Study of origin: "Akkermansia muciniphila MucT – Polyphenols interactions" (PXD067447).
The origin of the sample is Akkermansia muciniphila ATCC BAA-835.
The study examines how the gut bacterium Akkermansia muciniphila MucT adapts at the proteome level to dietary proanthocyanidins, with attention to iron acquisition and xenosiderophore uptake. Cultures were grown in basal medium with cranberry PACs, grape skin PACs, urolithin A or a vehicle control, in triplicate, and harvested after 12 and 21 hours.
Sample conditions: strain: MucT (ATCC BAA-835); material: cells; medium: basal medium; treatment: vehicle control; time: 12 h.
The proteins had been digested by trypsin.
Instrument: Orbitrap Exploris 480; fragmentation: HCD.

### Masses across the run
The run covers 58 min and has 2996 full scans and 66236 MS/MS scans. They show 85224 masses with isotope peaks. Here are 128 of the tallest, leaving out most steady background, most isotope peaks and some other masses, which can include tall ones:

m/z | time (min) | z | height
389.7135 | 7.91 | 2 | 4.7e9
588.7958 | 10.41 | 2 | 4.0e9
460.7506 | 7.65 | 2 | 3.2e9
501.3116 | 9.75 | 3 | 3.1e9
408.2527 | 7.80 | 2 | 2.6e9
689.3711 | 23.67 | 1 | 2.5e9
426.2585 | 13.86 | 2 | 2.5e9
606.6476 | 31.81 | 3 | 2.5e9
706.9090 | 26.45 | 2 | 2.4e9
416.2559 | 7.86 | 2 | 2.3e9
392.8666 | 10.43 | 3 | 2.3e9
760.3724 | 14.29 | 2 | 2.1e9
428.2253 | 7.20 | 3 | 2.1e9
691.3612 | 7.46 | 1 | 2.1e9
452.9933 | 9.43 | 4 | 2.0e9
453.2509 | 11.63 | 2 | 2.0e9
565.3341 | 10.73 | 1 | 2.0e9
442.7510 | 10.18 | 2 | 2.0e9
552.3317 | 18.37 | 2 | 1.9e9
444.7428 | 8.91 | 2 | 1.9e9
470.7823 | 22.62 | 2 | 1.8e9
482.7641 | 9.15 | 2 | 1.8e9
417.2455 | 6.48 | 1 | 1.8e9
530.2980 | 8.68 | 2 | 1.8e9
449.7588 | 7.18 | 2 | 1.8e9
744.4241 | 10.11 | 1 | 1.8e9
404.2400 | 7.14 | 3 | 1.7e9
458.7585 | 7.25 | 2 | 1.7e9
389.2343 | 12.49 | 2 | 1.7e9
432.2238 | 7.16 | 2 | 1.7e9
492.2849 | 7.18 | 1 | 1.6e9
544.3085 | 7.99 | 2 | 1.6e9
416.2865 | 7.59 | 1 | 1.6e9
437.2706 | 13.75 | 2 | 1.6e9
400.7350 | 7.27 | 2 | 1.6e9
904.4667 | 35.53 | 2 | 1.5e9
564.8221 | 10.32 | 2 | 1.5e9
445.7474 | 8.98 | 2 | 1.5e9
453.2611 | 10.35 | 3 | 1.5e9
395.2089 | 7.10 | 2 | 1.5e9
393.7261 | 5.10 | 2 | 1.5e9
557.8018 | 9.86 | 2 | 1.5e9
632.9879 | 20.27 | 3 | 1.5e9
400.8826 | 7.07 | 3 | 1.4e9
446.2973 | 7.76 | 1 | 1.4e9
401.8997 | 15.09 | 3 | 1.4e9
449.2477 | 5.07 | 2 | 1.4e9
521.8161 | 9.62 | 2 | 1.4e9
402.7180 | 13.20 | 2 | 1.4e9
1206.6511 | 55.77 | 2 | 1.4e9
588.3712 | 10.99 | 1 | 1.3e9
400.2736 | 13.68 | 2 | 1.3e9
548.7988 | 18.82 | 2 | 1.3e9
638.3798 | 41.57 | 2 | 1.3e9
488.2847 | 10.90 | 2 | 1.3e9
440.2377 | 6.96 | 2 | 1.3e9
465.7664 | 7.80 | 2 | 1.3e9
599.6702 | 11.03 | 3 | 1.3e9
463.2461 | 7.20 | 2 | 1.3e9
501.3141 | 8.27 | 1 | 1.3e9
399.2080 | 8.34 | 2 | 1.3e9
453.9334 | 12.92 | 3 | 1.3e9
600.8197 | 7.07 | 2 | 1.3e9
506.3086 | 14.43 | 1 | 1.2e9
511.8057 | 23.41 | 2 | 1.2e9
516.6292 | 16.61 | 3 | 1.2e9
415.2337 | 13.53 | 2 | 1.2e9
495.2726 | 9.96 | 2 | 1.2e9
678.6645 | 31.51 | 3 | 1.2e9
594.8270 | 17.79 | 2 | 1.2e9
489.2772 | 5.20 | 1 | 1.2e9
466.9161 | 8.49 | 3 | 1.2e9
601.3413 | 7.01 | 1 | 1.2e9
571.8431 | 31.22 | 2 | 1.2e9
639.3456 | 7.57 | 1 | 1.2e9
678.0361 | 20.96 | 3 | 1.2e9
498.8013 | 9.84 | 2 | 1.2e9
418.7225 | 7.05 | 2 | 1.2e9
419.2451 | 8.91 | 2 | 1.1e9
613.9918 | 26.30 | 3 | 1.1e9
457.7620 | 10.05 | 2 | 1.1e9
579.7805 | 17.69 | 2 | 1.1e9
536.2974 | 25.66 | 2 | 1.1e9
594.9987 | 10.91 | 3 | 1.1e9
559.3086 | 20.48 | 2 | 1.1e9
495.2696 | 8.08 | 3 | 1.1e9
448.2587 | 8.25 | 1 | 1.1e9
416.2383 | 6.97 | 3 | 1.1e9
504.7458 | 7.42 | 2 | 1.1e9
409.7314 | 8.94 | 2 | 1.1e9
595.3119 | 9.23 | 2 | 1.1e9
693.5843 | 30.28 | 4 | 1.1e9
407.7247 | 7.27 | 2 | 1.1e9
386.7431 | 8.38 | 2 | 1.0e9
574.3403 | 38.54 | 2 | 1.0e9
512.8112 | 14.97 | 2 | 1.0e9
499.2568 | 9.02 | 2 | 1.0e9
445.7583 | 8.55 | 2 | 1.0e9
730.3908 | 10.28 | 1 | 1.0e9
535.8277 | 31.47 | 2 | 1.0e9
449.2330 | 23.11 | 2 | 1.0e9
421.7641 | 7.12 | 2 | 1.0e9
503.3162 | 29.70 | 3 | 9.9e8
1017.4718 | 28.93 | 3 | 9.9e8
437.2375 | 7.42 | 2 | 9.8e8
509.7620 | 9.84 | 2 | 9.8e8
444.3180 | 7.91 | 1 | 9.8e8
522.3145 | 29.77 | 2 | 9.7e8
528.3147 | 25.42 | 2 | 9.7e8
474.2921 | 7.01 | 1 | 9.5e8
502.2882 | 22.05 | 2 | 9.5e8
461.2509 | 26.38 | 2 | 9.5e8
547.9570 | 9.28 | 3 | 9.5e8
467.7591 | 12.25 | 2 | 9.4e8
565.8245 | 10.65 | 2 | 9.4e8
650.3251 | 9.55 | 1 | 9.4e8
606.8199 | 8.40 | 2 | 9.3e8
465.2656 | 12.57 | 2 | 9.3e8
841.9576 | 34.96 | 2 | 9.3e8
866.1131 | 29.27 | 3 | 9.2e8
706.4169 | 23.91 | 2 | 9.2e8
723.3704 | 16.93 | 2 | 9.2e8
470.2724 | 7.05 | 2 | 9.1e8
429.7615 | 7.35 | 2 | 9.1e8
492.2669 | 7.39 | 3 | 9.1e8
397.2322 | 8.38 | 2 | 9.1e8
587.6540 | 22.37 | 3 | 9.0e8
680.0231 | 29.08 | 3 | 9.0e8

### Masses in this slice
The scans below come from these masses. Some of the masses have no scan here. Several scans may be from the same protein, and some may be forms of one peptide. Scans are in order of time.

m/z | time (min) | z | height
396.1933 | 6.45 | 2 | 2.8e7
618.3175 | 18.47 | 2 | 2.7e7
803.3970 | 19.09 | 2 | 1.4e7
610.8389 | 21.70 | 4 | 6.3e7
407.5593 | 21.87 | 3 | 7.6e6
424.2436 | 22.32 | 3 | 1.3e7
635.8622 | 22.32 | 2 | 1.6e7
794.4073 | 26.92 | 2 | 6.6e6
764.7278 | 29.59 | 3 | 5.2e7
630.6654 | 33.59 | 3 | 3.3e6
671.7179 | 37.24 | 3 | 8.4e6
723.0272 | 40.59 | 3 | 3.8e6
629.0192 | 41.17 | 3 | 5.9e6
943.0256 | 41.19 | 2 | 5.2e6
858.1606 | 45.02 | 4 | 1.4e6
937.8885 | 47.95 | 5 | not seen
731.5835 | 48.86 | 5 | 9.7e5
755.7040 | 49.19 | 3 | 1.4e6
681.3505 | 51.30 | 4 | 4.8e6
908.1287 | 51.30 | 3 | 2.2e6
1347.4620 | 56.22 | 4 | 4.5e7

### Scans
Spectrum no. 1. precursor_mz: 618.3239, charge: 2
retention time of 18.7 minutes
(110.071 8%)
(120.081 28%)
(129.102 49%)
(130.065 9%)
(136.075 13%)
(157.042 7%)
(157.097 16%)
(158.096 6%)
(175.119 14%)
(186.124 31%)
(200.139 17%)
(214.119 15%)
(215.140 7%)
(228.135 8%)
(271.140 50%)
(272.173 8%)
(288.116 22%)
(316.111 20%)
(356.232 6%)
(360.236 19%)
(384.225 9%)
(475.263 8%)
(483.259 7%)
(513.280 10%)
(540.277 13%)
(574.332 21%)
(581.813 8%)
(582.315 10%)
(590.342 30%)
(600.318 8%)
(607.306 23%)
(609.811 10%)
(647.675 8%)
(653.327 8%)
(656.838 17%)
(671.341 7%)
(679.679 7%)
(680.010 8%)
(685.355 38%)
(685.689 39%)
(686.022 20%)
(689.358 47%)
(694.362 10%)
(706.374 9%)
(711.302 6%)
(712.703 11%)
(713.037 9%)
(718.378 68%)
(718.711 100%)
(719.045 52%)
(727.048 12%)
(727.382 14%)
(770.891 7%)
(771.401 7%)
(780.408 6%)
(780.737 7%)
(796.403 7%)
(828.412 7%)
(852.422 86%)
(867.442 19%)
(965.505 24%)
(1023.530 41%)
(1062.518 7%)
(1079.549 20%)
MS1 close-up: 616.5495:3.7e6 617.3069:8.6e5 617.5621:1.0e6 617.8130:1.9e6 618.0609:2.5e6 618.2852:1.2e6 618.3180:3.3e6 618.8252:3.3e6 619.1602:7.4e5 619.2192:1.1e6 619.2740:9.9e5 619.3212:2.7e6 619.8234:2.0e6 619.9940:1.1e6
Identified fragments:
- y1, 175.119
- y3, 360.236
- y4, 475.263
- y5, 574.332
- y6, 689.358
- y7, 852.422
- y8, 965.505
- y8^2, 483.259
- y9, 1079.549
- y9^2, 540.277
- b2, 157.097
- b3, 271.140
- b4, 384.225
- y9-NH3, 1062.518
- a2, 129.102
- a4, 356.232
- precursor-NH3^2, 609.811
- immonium Y, 136.075
Candidate: GVNLYDVDGKR (very high)
From: Adenosylmethionine-8-amino-7-oxononanoate aminotransferase (bioA, B2UNW1)

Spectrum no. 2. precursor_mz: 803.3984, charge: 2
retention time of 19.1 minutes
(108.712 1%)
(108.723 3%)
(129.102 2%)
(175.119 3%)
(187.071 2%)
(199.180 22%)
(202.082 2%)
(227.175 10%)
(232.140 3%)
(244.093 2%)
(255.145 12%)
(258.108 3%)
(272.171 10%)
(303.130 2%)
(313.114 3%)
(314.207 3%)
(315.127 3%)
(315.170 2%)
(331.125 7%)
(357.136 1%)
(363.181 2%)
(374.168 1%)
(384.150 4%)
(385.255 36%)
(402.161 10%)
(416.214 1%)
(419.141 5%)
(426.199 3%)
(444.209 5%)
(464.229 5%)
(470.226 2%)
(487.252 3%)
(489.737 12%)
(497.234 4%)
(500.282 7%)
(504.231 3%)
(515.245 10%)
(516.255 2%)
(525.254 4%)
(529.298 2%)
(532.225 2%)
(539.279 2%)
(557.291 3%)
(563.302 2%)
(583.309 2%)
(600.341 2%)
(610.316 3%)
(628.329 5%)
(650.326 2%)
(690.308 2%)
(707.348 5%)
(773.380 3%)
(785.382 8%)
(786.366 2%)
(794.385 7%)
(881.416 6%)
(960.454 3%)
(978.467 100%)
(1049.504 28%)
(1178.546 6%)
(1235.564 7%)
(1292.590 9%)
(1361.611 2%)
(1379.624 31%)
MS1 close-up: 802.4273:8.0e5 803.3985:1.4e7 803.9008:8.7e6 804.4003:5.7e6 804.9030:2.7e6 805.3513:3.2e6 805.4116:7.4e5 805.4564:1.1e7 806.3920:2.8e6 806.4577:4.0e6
Identified fragments:
- y1, 175.119
- y2, 232.140
- y3, 363.181
- y4, 464.229
- y5, 563.302
- y6, 650.326
- y7, 707.348
- y8, 794.385
- y9, 881.416
- y10, 978.467
- y10^2, 489.737
- y11, 1049.504
- y11^2, 525.254
- y12, 1178.546
- y13, 1235.564
- y14, 1292.590
- y15, 1379.624
- y15^2, 690.308
- b2, 227.175
- b3, 314.207
- b6, 557.291
- b7, 628.329
- y10-H2O, 960.454
- y11-H2O^2, 516.255
- y15-H2O, 1361.611
- b6-H2O, 539.279
- b7-H2O, 610.316
- a2, 199.180
- a6, 529.298
- internal GE, 187.071
- internal SGG, 202.082
- internal GGE, 244.093
- internal GEA, 258.108
- internal SGGE, 331.125
- internal PSSGSV, 515.245
Candidate: LISGGEAPSSGSVTMGR (very high)
From: ABC transporter related (Amuc_1027, B2UQW8)

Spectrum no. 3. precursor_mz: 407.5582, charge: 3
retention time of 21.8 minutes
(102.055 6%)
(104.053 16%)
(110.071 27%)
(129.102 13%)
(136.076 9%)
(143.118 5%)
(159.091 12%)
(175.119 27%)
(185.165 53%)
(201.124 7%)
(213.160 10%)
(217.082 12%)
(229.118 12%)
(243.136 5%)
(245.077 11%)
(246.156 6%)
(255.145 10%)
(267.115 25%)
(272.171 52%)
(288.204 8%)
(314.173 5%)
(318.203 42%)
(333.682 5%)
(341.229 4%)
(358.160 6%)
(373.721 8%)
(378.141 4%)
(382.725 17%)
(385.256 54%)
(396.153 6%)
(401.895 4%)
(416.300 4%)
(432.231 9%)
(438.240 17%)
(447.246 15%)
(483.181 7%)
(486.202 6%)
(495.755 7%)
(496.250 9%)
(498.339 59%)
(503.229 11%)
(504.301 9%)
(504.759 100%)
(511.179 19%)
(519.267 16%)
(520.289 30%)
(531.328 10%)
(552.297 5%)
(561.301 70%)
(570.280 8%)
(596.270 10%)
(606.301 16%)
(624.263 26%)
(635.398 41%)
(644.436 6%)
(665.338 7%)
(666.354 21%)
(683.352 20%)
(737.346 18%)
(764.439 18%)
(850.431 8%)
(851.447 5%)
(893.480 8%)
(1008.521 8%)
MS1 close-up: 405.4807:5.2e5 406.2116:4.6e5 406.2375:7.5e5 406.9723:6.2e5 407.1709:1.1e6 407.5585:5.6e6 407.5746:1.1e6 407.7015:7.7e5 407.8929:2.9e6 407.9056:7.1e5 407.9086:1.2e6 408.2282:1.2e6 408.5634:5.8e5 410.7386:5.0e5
Identified fragments:
- y1, 175.119
- y2, 272.171
- y3, 385.256
- y4, 498.339
- y5, 635.398
- y5^2, 318.203
- y6, 764.439
- y6^2, 382.725
- y7, 893.480
- y7^2, 447.246
- y8^2, 504.759
- y9^2, 561.301
- b2, 213.160
- y2-NH3, 255.145
- y6-H2O^2, 373.721
- y7-H2O^2, 438.240
- y8-H2O^2, 495.755
- y8-NH3^2, 496.250
- y9-H2O^2, 552.297
- a2, 185.165
- internal LD-CO, 201.124
- internal DE-CO, 217.082
- internal LD, 229.118
- internal DE, 245.077
- internal LDE, 358.160
- internal EEH-H2O, 378.141
- internal EEH, 396.153
- internal DEEH, 511.179
- immonium E, 102.055
- immonium H, 110.071
Candidate: VLDEEHIIPR (very high)
From: Adenosylmethionine-8-amino-7-oxononanoate aminotransferase (bioA, B2UNW1)

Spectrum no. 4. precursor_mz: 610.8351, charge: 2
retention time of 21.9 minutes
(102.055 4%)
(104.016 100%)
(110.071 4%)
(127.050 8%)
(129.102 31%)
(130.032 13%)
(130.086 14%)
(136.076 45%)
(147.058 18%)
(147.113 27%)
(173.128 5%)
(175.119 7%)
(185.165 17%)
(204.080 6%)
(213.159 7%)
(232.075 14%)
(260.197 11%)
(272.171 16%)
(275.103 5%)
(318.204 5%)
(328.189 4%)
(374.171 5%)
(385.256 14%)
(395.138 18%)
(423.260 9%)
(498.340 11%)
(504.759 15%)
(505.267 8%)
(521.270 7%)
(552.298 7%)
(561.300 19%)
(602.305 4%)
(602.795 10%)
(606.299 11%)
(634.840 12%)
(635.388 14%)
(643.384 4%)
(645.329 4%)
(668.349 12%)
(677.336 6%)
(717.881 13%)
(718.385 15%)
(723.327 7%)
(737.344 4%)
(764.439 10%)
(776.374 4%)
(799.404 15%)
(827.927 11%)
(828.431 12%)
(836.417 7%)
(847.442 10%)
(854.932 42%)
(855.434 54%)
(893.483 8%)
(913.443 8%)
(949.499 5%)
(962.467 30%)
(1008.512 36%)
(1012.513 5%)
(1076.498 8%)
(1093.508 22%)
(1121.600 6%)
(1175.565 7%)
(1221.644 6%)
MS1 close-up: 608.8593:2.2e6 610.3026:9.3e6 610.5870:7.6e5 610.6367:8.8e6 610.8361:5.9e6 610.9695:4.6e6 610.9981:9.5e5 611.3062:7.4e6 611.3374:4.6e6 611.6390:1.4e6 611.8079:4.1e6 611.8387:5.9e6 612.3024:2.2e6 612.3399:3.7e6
The same neutral mass as scan 3, in a different charge state and at about the same time. Shared peaks include scan 3's y2, y3, y4, y5^2, y6, y7, y8^2 and y9^2.
Identified fragments:
- y1, 175.119
- y2, 272.171
- y3, 385.256
- y4, 498.340
- y5^2, 318.204
- y6, 764.439
- y7, 893.483
- y8, 1008.512
- y8^2, 504.759
- y9, 1121.600
- y9^2, 561.300
- b2, 213.159
- b3, 328.189
- b6, 723.327
- b7, 836.417
- b8, 949.499
- y9-H2O^2, 552.298
- a2, 185.165
- immonium E, 102.055
- immonium H, 110.071
Candidate: VLDEEHIIPR (very high)
From: Adenosylmethionine-8-amino-7-oxononanoate aminotransferase (bioA, B2UNW1)
Probably co-isolated: KMDQLSSWAR (2+, m/z 611.31): y5 606.299, y7 847.442, y8 962.467, y9 1093.508

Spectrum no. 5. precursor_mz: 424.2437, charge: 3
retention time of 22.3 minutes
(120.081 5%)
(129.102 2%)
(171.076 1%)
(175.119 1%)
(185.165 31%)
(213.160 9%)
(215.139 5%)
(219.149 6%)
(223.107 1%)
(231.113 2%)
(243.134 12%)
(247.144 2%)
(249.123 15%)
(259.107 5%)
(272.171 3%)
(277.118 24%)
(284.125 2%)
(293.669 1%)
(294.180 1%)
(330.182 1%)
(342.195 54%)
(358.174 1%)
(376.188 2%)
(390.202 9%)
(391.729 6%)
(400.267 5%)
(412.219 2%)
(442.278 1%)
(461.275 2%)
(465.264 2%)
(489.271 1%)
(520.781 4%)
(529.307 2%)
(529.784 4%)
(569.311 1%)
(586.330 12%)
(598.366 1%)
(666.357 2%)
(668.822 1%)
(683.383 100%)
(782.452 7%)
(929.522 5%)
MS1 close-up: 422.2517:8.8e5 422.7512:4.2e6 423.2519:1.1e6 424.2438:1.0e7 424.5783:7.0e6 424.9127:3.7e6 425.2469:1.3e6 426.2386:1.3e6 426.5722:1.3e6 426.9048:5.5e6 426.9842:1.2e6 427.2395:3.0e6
Identified fragments:
- y1, 175.119
- y2, 272.171
- y3, 400.267
- y4, 529.307
- y5, 586.330
- y5^2, 293.669
- y6, 683.383
- y6^2, 342.195
- y7, 782.452
- y7^2, 391.729
- y8, 929.522
- y8^2, 465.264
- y9^2, 529.784
- b2, 213.160
- b4, 489.271
- y6-NH3, 666.357
- y9-H2O^2, 520.781
- a2, 185.165
- a4, 461.275
- internal LE-CO, 215.139
- internal FV-CO, 219.149
- internal LE, 243.134
- internal FV, 247.144
- internal EF-CO, 249.123
- internal EF-H2O, 259.107
- internal EF, 277.118
- internal PGE, 284.125
- internal EFV-H2O, 358.174
- internal EFV, 376.188
- internal LEF, 390.202
- internal PGEK, 412.219
- immonium F, 120.081
Candidate: VLEFVPGEKPR (very high)
From: ABC transporter related (Amuc_1027, B2UQW8)

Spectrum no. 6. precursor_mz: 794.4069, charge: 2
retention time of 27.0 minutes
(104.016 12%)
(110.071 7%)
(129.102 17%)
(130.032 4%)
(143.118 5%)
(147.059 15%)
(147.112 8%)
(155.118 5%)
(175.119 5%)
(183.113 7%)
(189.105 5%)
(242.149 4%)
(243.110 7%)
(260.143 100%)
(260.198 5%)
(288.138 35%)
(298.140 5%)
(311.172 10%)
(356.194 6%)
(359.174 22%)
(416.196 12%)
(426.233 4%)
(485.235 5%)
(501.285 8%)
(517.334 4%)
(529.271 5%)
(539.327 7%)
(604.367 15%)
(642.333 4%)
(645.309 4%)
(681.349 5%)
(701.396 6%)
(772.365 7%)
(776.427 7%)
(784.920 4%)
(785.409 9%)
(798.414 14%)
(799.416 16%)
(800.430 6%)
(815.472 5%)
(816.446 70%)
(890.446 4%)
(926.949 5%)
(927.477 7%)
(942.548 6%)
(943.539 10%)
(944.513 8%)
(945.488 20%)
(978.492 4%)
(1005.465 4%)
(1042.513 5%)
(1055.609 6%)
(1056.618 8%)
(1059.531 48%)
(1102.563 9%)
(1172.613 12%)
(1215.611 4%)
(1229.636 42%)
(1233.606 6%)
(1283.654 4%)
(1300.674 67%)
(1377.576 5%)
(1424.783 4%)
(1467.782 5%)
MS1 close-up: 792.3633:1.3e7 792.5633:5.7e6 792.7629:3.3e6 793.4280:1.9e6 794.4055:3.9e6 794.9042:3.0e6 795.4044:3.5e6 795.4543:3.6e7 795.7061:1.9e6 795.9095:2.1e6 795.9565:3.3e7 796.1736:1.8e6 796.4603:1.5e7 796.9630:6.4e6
Identified fragments:
- y1, 147.112
- y2, 260.198
- y5, 517.334
- y6, 604.367
- y8, 816.446
- y9, 945.488
- y10, 1059.531
- y11, 1172.613
- y12, 1229.636
- y13, 1300.674
- b2, 288.138
- b3, 359.174
- b4, 416.196
- b7, 772.365
- y1-H2O, 129.102
- y8-NH3, 799.416
- y9-H2O, 927.477
- y10-NH3, 1042.513
- y13-NH3, 1283.654
- y13-NH3^2, 642.333
- a1, 147.059
- a2, 260.143
- internal IAG, 242.149
- internal AGLN, 356.194
Candidate: C(pam)IAGLNEPDSGSIIK (moderate)
From: ABC transporter related (Amuc_1027, B2UQW8), if the peptide is right

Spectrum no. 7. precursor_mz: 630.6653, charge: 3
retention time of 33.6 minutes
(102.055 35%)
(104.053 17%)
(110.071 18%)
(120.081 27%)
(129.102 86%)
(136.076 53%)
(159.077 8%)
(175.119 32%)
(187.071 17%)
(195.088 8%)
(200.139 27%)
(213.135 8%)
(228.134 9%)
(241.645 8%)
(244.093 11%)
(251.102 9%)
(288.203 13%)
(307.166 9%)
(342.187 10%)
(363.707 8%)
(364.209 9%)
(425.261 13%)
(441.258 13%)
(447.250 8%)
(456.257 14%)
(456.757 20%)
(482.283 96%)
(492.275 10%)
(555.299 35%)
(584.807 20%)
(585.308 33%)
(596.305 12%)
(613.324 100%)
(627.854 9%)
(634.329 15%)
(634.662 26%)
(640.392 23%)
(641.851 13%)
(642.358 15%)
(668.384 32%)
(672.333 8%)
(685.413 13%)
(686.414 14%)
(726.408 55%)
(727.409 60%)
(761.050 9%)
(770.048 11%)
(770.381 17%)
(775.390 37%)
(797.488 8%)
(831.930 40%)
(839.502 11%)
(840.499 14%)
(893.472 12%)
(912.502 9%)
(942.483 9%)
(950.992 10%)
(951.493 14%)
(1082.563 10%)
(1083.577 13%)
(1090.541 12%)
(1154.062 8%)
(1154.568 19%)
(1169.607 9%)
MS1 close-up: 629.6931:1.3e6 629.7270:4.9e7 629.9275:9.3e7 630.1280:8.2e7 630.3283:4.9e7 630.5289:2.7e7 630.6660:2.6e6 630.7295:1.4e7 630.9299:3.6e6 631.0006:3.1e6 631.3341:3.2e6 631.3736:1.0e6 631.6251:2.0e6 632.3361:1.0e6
Identified fragments:
- y1, 175.119
- y13^2, 775.390
- y14^2, 831.930
- b2, 228.134
- y10-NH3^2, 613.324
- a2, 200.139
- immonium H, 110.071
- immonium F, 120.081
Candidate: NLLGCFLFRGDDVHKR (low)
From: ABC transporter related (Amuc_1027, B2UQW8), if the peptide is right
Probably co-isolated: RGQVNLKDAADIKNNFDYGGEILMGHLR (5+, m/z 629.73): y2 288.203, b3 342.187, y3 425.261, b4 441.258, y4 482.283, b5 555.299, b6 668.384, y6 726.408

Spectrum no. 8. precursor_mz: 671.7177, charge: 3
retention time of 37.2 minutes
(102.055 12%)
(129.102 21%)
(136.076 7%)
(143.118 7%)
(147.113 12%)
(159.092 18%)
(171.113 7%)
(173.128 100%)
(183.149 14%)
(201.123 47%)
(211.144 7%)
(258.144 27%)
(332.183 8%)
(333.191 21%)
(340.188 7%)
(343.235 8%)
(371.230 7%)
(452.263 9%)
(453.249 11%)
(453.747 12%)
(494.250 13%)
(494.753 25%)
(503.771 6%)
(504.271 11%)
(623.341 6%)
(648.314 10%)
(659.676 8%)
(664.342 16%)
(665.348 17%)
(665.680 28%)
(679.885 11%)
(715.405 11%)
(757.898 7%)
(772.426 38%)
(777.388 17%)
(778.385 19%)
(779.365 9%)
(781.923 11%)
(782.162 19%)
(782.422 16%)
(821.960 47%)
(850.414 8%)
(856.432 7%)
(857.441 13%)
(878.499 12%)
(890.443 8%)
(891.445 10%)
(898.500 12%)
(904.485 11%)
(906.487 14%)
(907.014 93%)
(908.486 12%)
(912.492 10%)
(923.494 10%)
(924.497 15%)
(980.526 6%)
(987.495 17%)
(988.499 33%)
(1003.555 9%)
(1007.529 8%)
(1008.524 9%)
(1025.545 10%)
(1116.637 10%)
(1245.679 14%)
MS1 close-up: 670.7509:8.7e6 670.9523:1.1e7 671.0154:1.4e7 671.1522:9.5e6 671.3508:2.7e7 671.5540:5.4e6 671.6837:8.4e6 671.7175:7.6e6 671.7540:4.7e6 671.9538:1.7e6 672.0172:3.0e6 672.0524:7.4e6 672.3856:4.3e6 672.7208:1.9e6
Identified fragments:
- y1, 147.113
- y7, 904.485
- y8, 1003.555
- y9, 1116.637
- y10, 1245.679
- y10^2, 623.341
- y11^2, 679.885
- y12^2, 715.405
- y13^2, 772.426
- y14^2, 821.960
- y15^2, 878.499
- y16^2, 907.014
- b2, 201.123
- b3, 258.144
- b4, 371.230
- y1-H2O, 129.102
- y16-NH3^2, 898.500
- a2, 173.128
- a4, 343.235
- internal LG-CO, 143.118
- internal LG, 171.113
- immonium E, 102.055
Candidate: SLGLVNAIELVENRETKK (very high)
From: Adenosylmethionine-8-amino-7-oxononanoate aminotransferase (bioA, B2UNW1)
Probably co-isolated: QALRPDLETPIEWEWK (3+, m/z 671.01): y2 333.191, y4 648.314, y6 890.443, b8 923.494, y7 987.495

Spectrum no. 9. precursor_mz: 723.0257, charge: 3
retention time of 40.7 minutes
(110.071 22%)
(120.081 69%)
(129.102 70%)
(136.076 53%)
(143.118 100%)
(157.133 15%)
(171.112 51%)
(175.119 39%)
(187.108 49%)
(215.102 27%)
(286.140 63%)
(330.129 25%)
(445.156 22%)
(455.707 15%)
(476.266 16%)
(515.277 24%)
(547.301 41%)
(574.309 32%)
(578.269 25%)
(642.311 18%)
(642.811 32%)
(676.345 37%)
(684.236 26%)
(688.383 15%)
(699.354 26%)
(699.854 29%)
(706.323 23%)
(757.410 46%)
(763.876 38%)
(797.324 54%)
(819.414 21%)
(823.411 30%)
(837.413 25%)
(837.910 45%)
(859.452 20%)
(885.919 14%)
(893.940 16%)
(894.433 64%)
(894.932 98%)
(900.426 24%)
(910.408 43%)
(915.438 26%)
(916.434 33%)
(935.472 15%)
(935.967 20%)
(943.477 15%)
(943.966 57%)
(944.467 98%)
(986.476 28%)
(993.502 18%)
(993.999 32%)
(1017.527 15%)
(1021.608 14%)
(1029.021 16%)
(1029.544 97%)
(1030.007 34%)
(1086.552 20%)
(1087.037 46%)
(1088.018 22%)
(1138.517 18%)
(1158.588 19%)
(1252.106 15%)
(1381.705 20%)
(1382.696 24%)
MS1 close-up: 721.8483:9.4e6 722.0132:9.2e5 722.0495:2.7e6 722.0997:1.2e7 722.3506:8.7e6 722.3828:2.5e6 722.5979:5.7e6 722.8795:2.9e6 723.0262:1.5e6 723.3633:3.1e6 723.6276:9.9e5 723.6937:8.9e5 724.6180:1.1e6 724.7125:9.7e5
Identified fragments:
- y1, 175.119
- y6, 578.269
- y7, 706.323
- y8, 819.414
- y10, 1029.544
- y10^2, 515.277
- y11, 1158.588
- b7, 684.236
- b8, 797.324
- b9, 910.408
- b9^2, 455.707
- b11, 1138.517
- b18-H2O^2, 893.940
- b18-NH3^2, 894.433
- immonium H, 110.071
- b18-NH3^2 13C, 894.932
Candidate: HGDECAALLVEPLLQGSAGMR (high)
From: Adenosylmethionine-8-amino-7-oxononanoate aminotransferase (bioA, B2UNW1)

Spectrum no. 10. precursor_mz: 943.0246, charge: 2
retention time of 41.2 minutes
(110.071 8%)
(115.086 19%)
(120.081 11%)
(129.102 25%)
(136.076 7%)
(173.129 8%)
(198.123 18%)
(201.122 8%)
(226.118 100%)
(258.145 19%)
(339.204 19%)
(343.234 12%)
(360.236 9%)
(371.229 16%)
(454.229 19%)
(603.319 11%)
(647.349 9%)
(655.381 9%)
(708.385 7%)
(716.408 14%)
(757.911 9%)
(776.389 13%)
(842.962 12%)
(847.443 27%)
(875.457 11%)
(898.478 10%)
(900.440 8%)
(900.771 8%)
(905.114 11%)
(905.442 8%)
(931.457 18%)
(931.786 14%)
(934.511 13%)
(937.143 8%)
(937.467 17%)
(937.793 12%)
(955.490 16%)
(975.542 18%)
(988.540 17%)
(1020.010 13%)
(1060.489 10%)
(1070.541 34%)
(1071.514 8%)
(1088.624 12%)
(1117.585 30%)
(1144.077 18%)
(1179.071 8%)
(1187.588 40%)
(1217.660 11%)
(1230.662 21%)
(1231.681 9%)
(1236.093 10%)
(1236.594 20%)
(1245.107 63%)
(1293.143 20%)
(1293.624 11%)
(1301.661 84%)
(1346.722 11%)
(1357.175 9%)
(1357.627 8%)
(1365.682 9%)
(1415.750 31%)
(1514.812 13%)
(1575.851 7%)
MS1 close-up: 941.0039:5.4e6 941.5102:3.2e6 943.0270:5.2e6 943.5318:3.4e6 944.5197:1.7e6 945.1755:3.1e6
Against scan 8, the neutral mass is about 128.10 Da lighter. Recurring here: that scan's b2, b3 and b4. Moved by the same mass, divided by the ion's charge: scan 8's y7 to 776.389 (y6 here), y8 to 875.457 (y7 here), y9 to 988.540 (y8 here), y10 to 1117.585 (y9 here), y13^2 to 708.385 (y12^2 here).
Identified fragments:
- y5, 647.349
- y6, 776.389
- y7, 875.457
- y8, 988.540
- y9, 1117.585
- y10, 1230.662
- y12, 1415.750
- y12^2, 708.385
- y13, 1514.812
- y13^2, 757.911
- y15^2, 842.962
- b2, 201.122
- b3, 258.145
- b4, 371.229
- b7, 655.381
- y1-H2O, 129.102
- a2, 173.129
- a4, 343.234
- precursor-NH3^2, 934.511
Candidate: SLGLVNAIELVENRETK (very high)
From: Adenosylmethionine-8-amino-7-oxononanoate aminotransferase (bioA, B2UNW1)

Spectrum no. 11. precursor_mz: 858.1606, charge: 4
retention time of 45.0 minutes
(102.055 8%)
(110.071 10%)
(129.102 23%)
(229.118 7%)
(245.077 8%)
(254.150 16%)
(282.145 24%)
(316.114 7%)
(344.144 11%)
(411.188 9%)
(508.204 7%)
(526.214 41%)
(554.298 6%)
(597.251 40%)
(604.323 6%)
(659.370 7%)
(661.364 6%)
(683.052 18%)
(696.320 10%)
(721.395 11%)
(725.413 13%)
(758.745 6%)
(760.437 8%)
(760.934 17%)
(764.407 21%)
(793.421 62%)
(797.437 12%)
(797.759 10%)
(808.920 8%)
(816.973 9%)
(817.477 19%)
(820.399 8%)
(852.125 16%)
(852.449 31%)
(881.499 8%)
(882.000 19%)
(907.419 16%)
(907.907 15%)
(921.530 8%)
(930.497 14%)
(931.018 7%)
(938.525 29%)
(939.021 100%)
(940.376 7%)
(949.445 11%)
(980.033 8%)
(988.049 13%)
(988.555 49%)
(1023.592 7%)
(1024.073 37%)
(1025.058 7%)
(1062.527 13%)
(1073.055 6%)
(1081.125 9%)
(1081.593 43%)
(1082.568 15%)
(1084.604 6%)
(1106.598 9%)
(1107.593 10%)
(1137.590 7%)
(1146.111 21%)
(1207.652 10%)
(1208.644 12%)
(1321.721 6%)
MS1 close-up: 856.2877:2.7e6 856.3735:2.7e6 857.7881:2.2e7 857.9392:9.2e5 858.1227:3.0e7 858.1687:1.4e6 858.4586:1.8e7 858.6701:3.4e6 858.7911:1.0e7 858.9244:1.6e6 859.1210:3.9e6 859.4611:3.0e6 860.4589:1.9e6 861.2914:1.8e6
Identified fragments:
- y8, 820.399
- y9, 949.445
- y10, 1062.527
- y15^2, 808.920
- b16^2, 907.419
- immonium E, 102.055
- immonium H, 110.071
Candidate: HTQVAFFSQTHADDLDPDKTILECVEAAATR (low)
From: ABC transporter related (Amuc_1027, B2UQW8), if the peptide is right

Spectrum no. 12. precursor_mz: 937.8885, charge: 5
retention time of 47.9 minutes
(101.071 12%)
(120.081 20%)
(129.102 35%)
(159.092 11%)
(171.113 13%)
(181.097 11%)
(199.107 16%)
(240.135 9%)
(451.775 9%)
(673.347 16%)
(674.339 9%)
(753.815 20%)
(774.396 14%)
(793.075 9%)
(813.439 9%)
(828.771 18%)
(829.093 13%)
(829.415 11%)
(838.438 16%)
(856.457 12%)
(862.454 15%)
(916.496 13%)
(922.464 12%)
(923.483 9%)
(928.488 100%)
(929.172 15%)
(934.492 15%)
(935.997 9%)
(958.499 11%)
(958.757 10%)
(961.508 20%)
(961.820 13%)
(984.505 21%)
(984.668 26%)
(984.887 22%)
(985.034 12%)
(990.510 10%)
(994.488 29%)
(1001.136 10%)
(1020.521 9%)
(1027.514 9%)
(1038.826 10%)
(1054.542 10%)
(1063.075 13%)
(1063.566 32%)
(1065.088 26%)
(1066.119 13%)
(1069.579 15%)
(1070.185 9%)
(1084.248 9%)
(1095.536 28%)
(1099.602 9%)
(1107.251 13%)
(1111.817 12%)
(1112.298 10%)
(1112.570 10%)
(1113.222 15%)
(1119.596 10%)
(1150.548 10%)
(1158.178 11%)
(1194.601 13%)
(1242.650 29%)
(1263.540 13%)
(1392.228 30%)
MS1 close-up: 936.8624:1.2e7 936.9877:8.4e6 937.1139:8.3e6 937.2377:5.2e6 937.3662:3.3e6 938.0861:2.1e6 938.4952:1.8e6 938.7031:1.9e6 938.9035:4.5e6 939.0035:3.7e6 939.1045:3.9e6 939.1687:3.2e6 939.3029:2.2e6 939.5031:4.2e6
Identified fragments: -
Candidate: unassigned

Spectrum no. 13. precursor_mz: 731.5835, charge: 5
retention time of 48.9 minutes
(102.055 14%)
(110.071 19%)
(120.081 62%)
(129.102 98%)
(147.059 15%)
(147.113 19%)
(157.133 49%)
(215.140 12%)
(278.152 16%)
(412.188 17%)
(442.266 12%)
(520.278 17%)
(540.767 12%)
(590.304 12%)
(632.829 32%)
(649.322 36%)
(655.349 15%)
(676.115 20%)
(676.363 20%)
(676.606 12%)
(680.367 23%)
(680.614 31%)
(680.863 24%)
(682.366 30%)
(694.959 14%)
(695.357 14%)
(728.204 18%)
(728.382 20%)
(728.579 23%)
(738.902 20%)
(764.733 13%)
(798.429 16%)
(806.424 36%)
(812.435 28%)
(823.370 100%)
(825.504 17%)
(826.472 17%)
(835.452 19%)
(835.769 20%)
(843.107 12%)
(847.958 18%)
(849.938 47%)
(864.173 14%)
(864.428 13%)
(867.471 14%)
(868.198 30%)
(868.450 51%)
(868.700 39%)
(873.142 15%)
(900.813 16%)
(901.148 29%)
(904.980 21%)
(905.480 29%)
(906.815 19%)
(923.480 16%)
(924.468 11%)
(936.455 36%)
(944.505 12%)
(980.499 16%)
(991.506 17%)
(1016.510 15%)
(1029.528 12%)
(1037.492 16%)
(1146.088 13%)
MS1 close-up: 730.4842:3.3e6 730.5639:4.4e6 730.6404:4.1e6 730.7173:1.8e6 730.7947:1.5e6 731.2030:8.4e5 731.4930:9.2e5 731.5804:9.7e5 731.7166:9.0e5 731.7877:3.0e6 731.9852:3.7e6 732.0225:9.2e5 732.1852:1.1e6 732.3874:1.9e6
Identified fragments:
- y1, 147.113
- y2, 278.152
- y4, 520.278
- y5, 649.322
- y6, 823.370
- y6^2, 412.188
- y7, 936.455
- y8, 1037.492
- y13^2, 806.424
- y14^2, 849.938
- y15^2, 923.480
- y16^2, 980.499
- y19^2, 1146.088
- y21^3, 843.107
- b4, 442.266
- b7, 798.429
- b11^2, 632.829
- b12^2, 682.366
- b13^2, 738.902
- b14^2, 812.435
- b15^2, 847.958
- b16^2, 904.980
- b22^3, 835.452
- b23^3, 873.142
- b24^3, 906.815
- b25^3, 944.505
- y1-H2O, 129.102
- b8-H2O, 867.471
- b8-NH3, 868.450
- a2, 157.133
- internal IT, 215.140
- immonium E, 102.055
- immonium H, 110.071
- immonium F, 120.081
- b16^2 13C, 905.480
Candidate: AIKEQLDSLEHVIFANFSHRPAITLC(pam)EELMK (high)
From: Adenosylmethionine-8-amino-7-oxononanoate aminotransferase (bioA, B2UNW1)

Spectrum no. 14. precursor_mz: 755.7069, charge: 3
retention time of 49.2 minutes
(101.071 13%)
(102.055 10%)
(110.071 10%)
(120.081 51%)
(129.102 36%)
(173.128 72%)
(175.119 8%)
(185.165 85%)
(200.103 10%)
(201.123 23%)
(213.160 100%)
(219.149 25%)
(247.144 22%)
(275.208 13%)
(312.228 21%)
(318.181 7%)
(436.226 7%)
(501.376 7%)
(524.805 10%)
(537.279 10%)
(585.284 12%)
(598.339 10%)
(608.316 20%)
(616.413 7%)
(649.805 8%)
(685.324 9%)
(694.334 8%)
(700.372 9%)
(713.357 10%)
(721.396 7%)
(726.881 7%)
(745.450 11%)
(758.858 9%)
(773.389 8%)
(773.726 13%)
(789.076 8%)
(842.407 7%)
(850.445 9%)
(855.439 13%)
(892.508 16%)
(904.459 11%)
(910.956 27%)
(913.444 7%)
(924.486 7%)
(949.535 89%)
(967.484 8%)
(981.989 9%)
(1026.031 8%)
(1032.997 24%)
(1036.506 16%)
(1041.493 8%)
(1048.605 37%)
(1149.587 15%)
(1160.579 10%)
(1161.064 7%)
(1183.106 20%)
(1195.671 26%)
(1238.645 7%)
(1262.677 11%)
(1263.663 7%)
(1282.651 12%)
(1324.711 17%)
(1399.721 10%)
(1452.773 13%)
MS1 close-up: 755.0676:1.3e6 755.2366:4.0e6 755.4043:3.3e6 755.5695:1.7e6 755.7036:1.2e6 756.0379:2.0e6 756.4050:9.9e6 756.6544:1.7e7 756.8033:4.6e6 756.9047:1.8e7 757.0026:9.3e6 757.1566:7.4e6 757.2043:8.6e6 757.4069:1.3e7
Identified fragments:
- y1, 175.119
- y4, 436.226
- y5, 537.279
- y6, 608.316
- y7, 721.396
- y8, 850.445
- y10, 1036.506
- y11, 1149.587
- y12, 1262.677
- y13, 1399.721
- y13^2, 700.372
- y19^2, 1032.997
- b2, 201.123
- a2, 173.128
- immonium E, 102.055
- immonium H, 110.071
- immonium F, 120.081
Candidate: SLCDAYNVHLIADEIATGFGR (very high)
From: Adenosylmethionine-8-amino-7-oxononanoate aminotransferase (bioA, B2UNW1)
Probably co-isolated: VLVFAQGDAAKAAQEAGAEFVGFEDLIKK (4+, m/z 756.41): b2 213.160, y2 275.208, b3 312.228, y4 501.376, y6 745.450, y7 892.508, y8 949.535, y9 1048.605, y10 1195.671, y11 1324.711, y13 1452.773

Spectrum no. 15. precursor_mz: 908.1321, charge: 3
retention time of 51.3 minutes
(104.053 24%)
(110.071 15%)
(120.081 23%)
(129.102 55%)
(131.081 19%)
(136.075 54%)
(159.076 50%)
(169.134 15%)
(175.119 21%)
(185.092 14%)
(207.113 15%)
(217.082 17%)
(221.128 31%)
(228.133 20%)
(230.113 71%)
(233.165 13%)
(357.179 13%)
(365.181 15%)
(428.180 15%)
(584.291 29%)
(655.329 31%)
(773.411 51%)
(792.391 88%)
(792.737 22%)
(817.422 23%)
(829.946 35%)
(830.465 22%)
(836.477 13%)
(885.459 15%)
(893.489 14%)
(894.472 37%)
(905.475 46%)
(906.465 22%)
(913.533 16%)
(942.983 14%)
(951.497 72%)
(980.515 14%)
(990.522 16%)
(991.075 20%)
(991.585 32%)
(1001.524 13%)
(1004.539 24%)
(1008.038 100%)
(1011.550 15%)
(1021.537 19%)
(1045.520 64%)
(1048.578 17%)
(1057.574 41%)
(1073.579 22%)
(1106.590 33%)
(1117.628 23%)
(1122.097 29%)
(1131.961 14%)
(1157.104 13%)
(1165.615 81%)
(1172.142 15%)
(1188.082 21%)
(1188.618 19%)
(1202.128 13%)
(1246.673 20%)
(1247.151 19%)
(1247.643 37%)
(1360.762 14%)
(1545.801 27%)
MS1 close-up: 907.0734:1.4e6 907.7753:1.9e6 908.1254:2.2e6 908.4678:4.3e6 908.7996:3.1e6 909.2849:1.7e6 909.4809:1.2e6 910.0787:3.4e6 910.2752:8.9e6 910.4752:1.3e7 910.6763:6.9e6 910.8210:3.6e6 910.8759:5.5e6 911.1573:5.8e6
Identified fragments:
- y1, 175.119
- y5, 584.291
- y6, 655.329
- y7, 792.391
- y8, 905.475
- y9, 1004.539
- y10, 1117.628
- y11, 1246.673
- y14, 1545.801
- y14^2, 773.411
- y15^2, 829.946
- y16^2, 894.472
- y17^2, 951.497
- y18^2, 1008.038
- y19^2, 1057.574
- y20^2, 1122.097
- y21^2, 1165.615
- y22^2, 1247.151
- b2, 159.076
- b3, 230.113
- y16-H2O^2, 885.459
- y17-NH3^2, 942.983
- y19-H2O^2, 1048.578
- y21-NH3^2, 1157.104
- a2, 131.081
- internal SE, 217.082
- internal LN, 228.133
- internal LNE, 357.179
- immonium H, 110.071
- immonium Y, 136.075
- y22^2 13C, 1247.643
Candidate: SAAYSEVLNEIGELELVLHAHNSAR (very high)
From: ABC transporter related (Amuc_1027, B2UQW8)

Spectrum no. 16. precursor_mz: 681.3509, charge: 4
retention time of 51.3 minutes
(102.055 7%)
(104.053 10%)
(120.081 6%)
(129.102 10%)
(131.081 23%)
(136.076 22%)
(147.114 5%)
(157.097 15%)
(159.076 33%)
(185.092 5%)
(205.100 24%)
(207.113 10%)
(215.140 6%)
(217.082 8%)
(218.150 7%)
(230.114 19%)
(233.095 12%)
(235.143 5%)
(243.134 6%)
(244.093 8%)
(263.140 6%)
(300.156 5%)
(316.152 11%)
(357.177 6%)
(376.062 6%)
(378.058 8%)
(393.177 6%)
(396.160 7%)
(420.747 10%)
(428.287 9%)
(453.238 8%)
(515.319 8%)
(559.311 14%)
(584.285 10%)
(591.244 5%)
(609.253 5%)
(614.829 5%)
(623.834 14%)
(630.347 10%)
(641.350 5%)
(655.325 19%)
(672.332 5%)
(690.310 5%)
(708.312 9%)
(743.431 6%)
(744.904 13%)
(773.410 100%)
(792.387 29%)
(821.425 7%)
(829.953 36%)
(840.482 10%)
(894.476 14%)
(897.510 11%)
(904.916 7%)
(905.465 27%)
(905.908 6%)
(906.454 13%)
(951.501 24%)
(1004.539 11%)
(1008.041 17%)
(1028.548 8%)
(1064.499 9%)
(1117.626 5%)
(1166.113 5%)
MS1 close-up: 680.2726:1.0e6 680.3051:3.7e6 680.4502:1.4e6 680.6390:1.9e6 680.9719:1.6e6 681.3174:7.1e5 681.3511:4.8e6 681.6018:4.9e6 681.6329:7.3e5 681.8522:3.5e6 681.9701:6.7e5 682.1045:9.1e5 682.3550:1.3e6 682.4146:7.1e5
The same neutral mass as scan 15, in a different charge state and at about the same time. The peaks in common include scan 15's y8, y9, y10, y14^2, y15^2, y16^2, y17^2 and y18^2.
Identified fragments:
- y5, 584.285
- y6, 655.325
- y7, 792.387
- y8, 905.465
- y8^2, 453.238
- y9, 1004.539
- y10, 1117.626
- y10^2, 559.311
- y11^2, 623.834
- y13^2, 744.904
- y14^2, 773.410
- y15^2, 829.953
- y16^2, 894.476
- y17^2, 951.501
- y18^2, 1008.041
- b2, 159.076
- b3, 230.114
- b4, 393.177
- b6, 609.253
- b7, 708.312
- b10, 1064.499
- y11-H2O^2, 614.829
- y15-NH3^2, 821.425
- b6-H2O, 591.244
- b7-H2O, 690.310
- a2, 131.081
- internal EI-CO, 215.140
- internal SE, 217.082
- internal EI, 243.134
- internal NE, 244.093
- internal EIG, 300.156
- internal SEV, 316.152
- internal LNE, 357.177
- immonium E, 102.055
- immonium Y, 136.076
Candidate: SAAYSEVLNEIGELELVLHAHNSAR (very high)
From: ABC transporter related (Amuc_1027, B2UQW8)

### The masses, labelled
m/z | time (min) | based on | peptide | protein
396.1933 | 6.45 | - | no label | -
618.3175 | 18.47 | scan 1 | GVNLYDVDGKR | bioA
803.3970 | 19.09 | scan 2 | LISGGEAPSSGSVTMGR | ABC transporter related (B2UQW8)
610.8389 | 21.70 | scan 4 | VLDEEHIIPR | bioA
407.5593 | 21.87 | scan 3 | VLDEEHIIPR | bioA
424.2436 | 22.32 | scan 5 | VLEFVPGEKPR | ABC transporter related (B2UQW8)
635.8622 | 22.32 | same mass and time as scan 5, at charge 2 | VLEFVPGEKPR | ABC transporter related (B2UQW8)
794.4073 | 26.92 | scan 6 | C(pam)IAGLNEPDSGSIIK (uncertain) | ABC transporter related (B2UQW8), if the peptide is right
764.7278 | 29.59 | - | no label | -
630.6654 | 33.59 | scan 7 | NLLGCFLFRGDDVHKR (uncertain) | ABC transporter related (B2UQW8), if the peptide is right
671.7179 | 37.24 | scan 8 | SLGLVNAIELVENRETKK | bioA
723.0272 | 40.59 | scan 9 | HGDECAALLVEPLLQGSAGMR | bioA
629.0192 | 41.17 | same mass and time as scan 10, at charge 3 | SLGLVNAIELVENRETK | bioA
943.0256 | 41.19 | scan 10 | SLGLVNAIELVENRETK | bioA
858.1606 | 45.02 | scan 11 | HTQVAFFSQTHADDLDPDKTILECVEAAATR (uncertain) | ABC transporter related (B2UQW8), if the peptide is right
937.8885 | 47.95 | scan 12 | no label | -
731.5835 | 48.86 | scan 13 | AIKEQLDSLEHVIFANFSHRPAITLC(pam)EELMK | bioA
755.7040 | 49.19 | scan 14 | SLCDAYNVHLIADEIATGFGR | bioA
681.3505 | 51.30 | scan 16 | SAAYSEVLNEIGELELVLHAHNSAR | ABC transporter related (B2UQW8)
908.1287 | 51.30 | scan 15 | SAAYSEVLNEIGELELVLHAHNSAR | ABC transporter related (B2UQW8)
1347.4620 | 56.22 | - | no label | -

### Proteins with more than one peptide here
- Scans 1, 3, 4, 8, 9, 10, 13 and 14: 7 peptides of Adenosylmethionine-8-amino-7-oxononanoate aminotransferase (bioA, B2UNW1). These scans cover residues 37-47, 70-100, 210-230, 242-262, 337-346 and 373-390 of its 449 residues.
- Scans 2, 5, 15 and 16: 3 peptides of ABC transporter related (Amuc_1027, B2UQW8). These scans cover residues 114-138, 371-387 and 511-521 of its 664 residues. Scans 6, 7 and 11 may belong here too.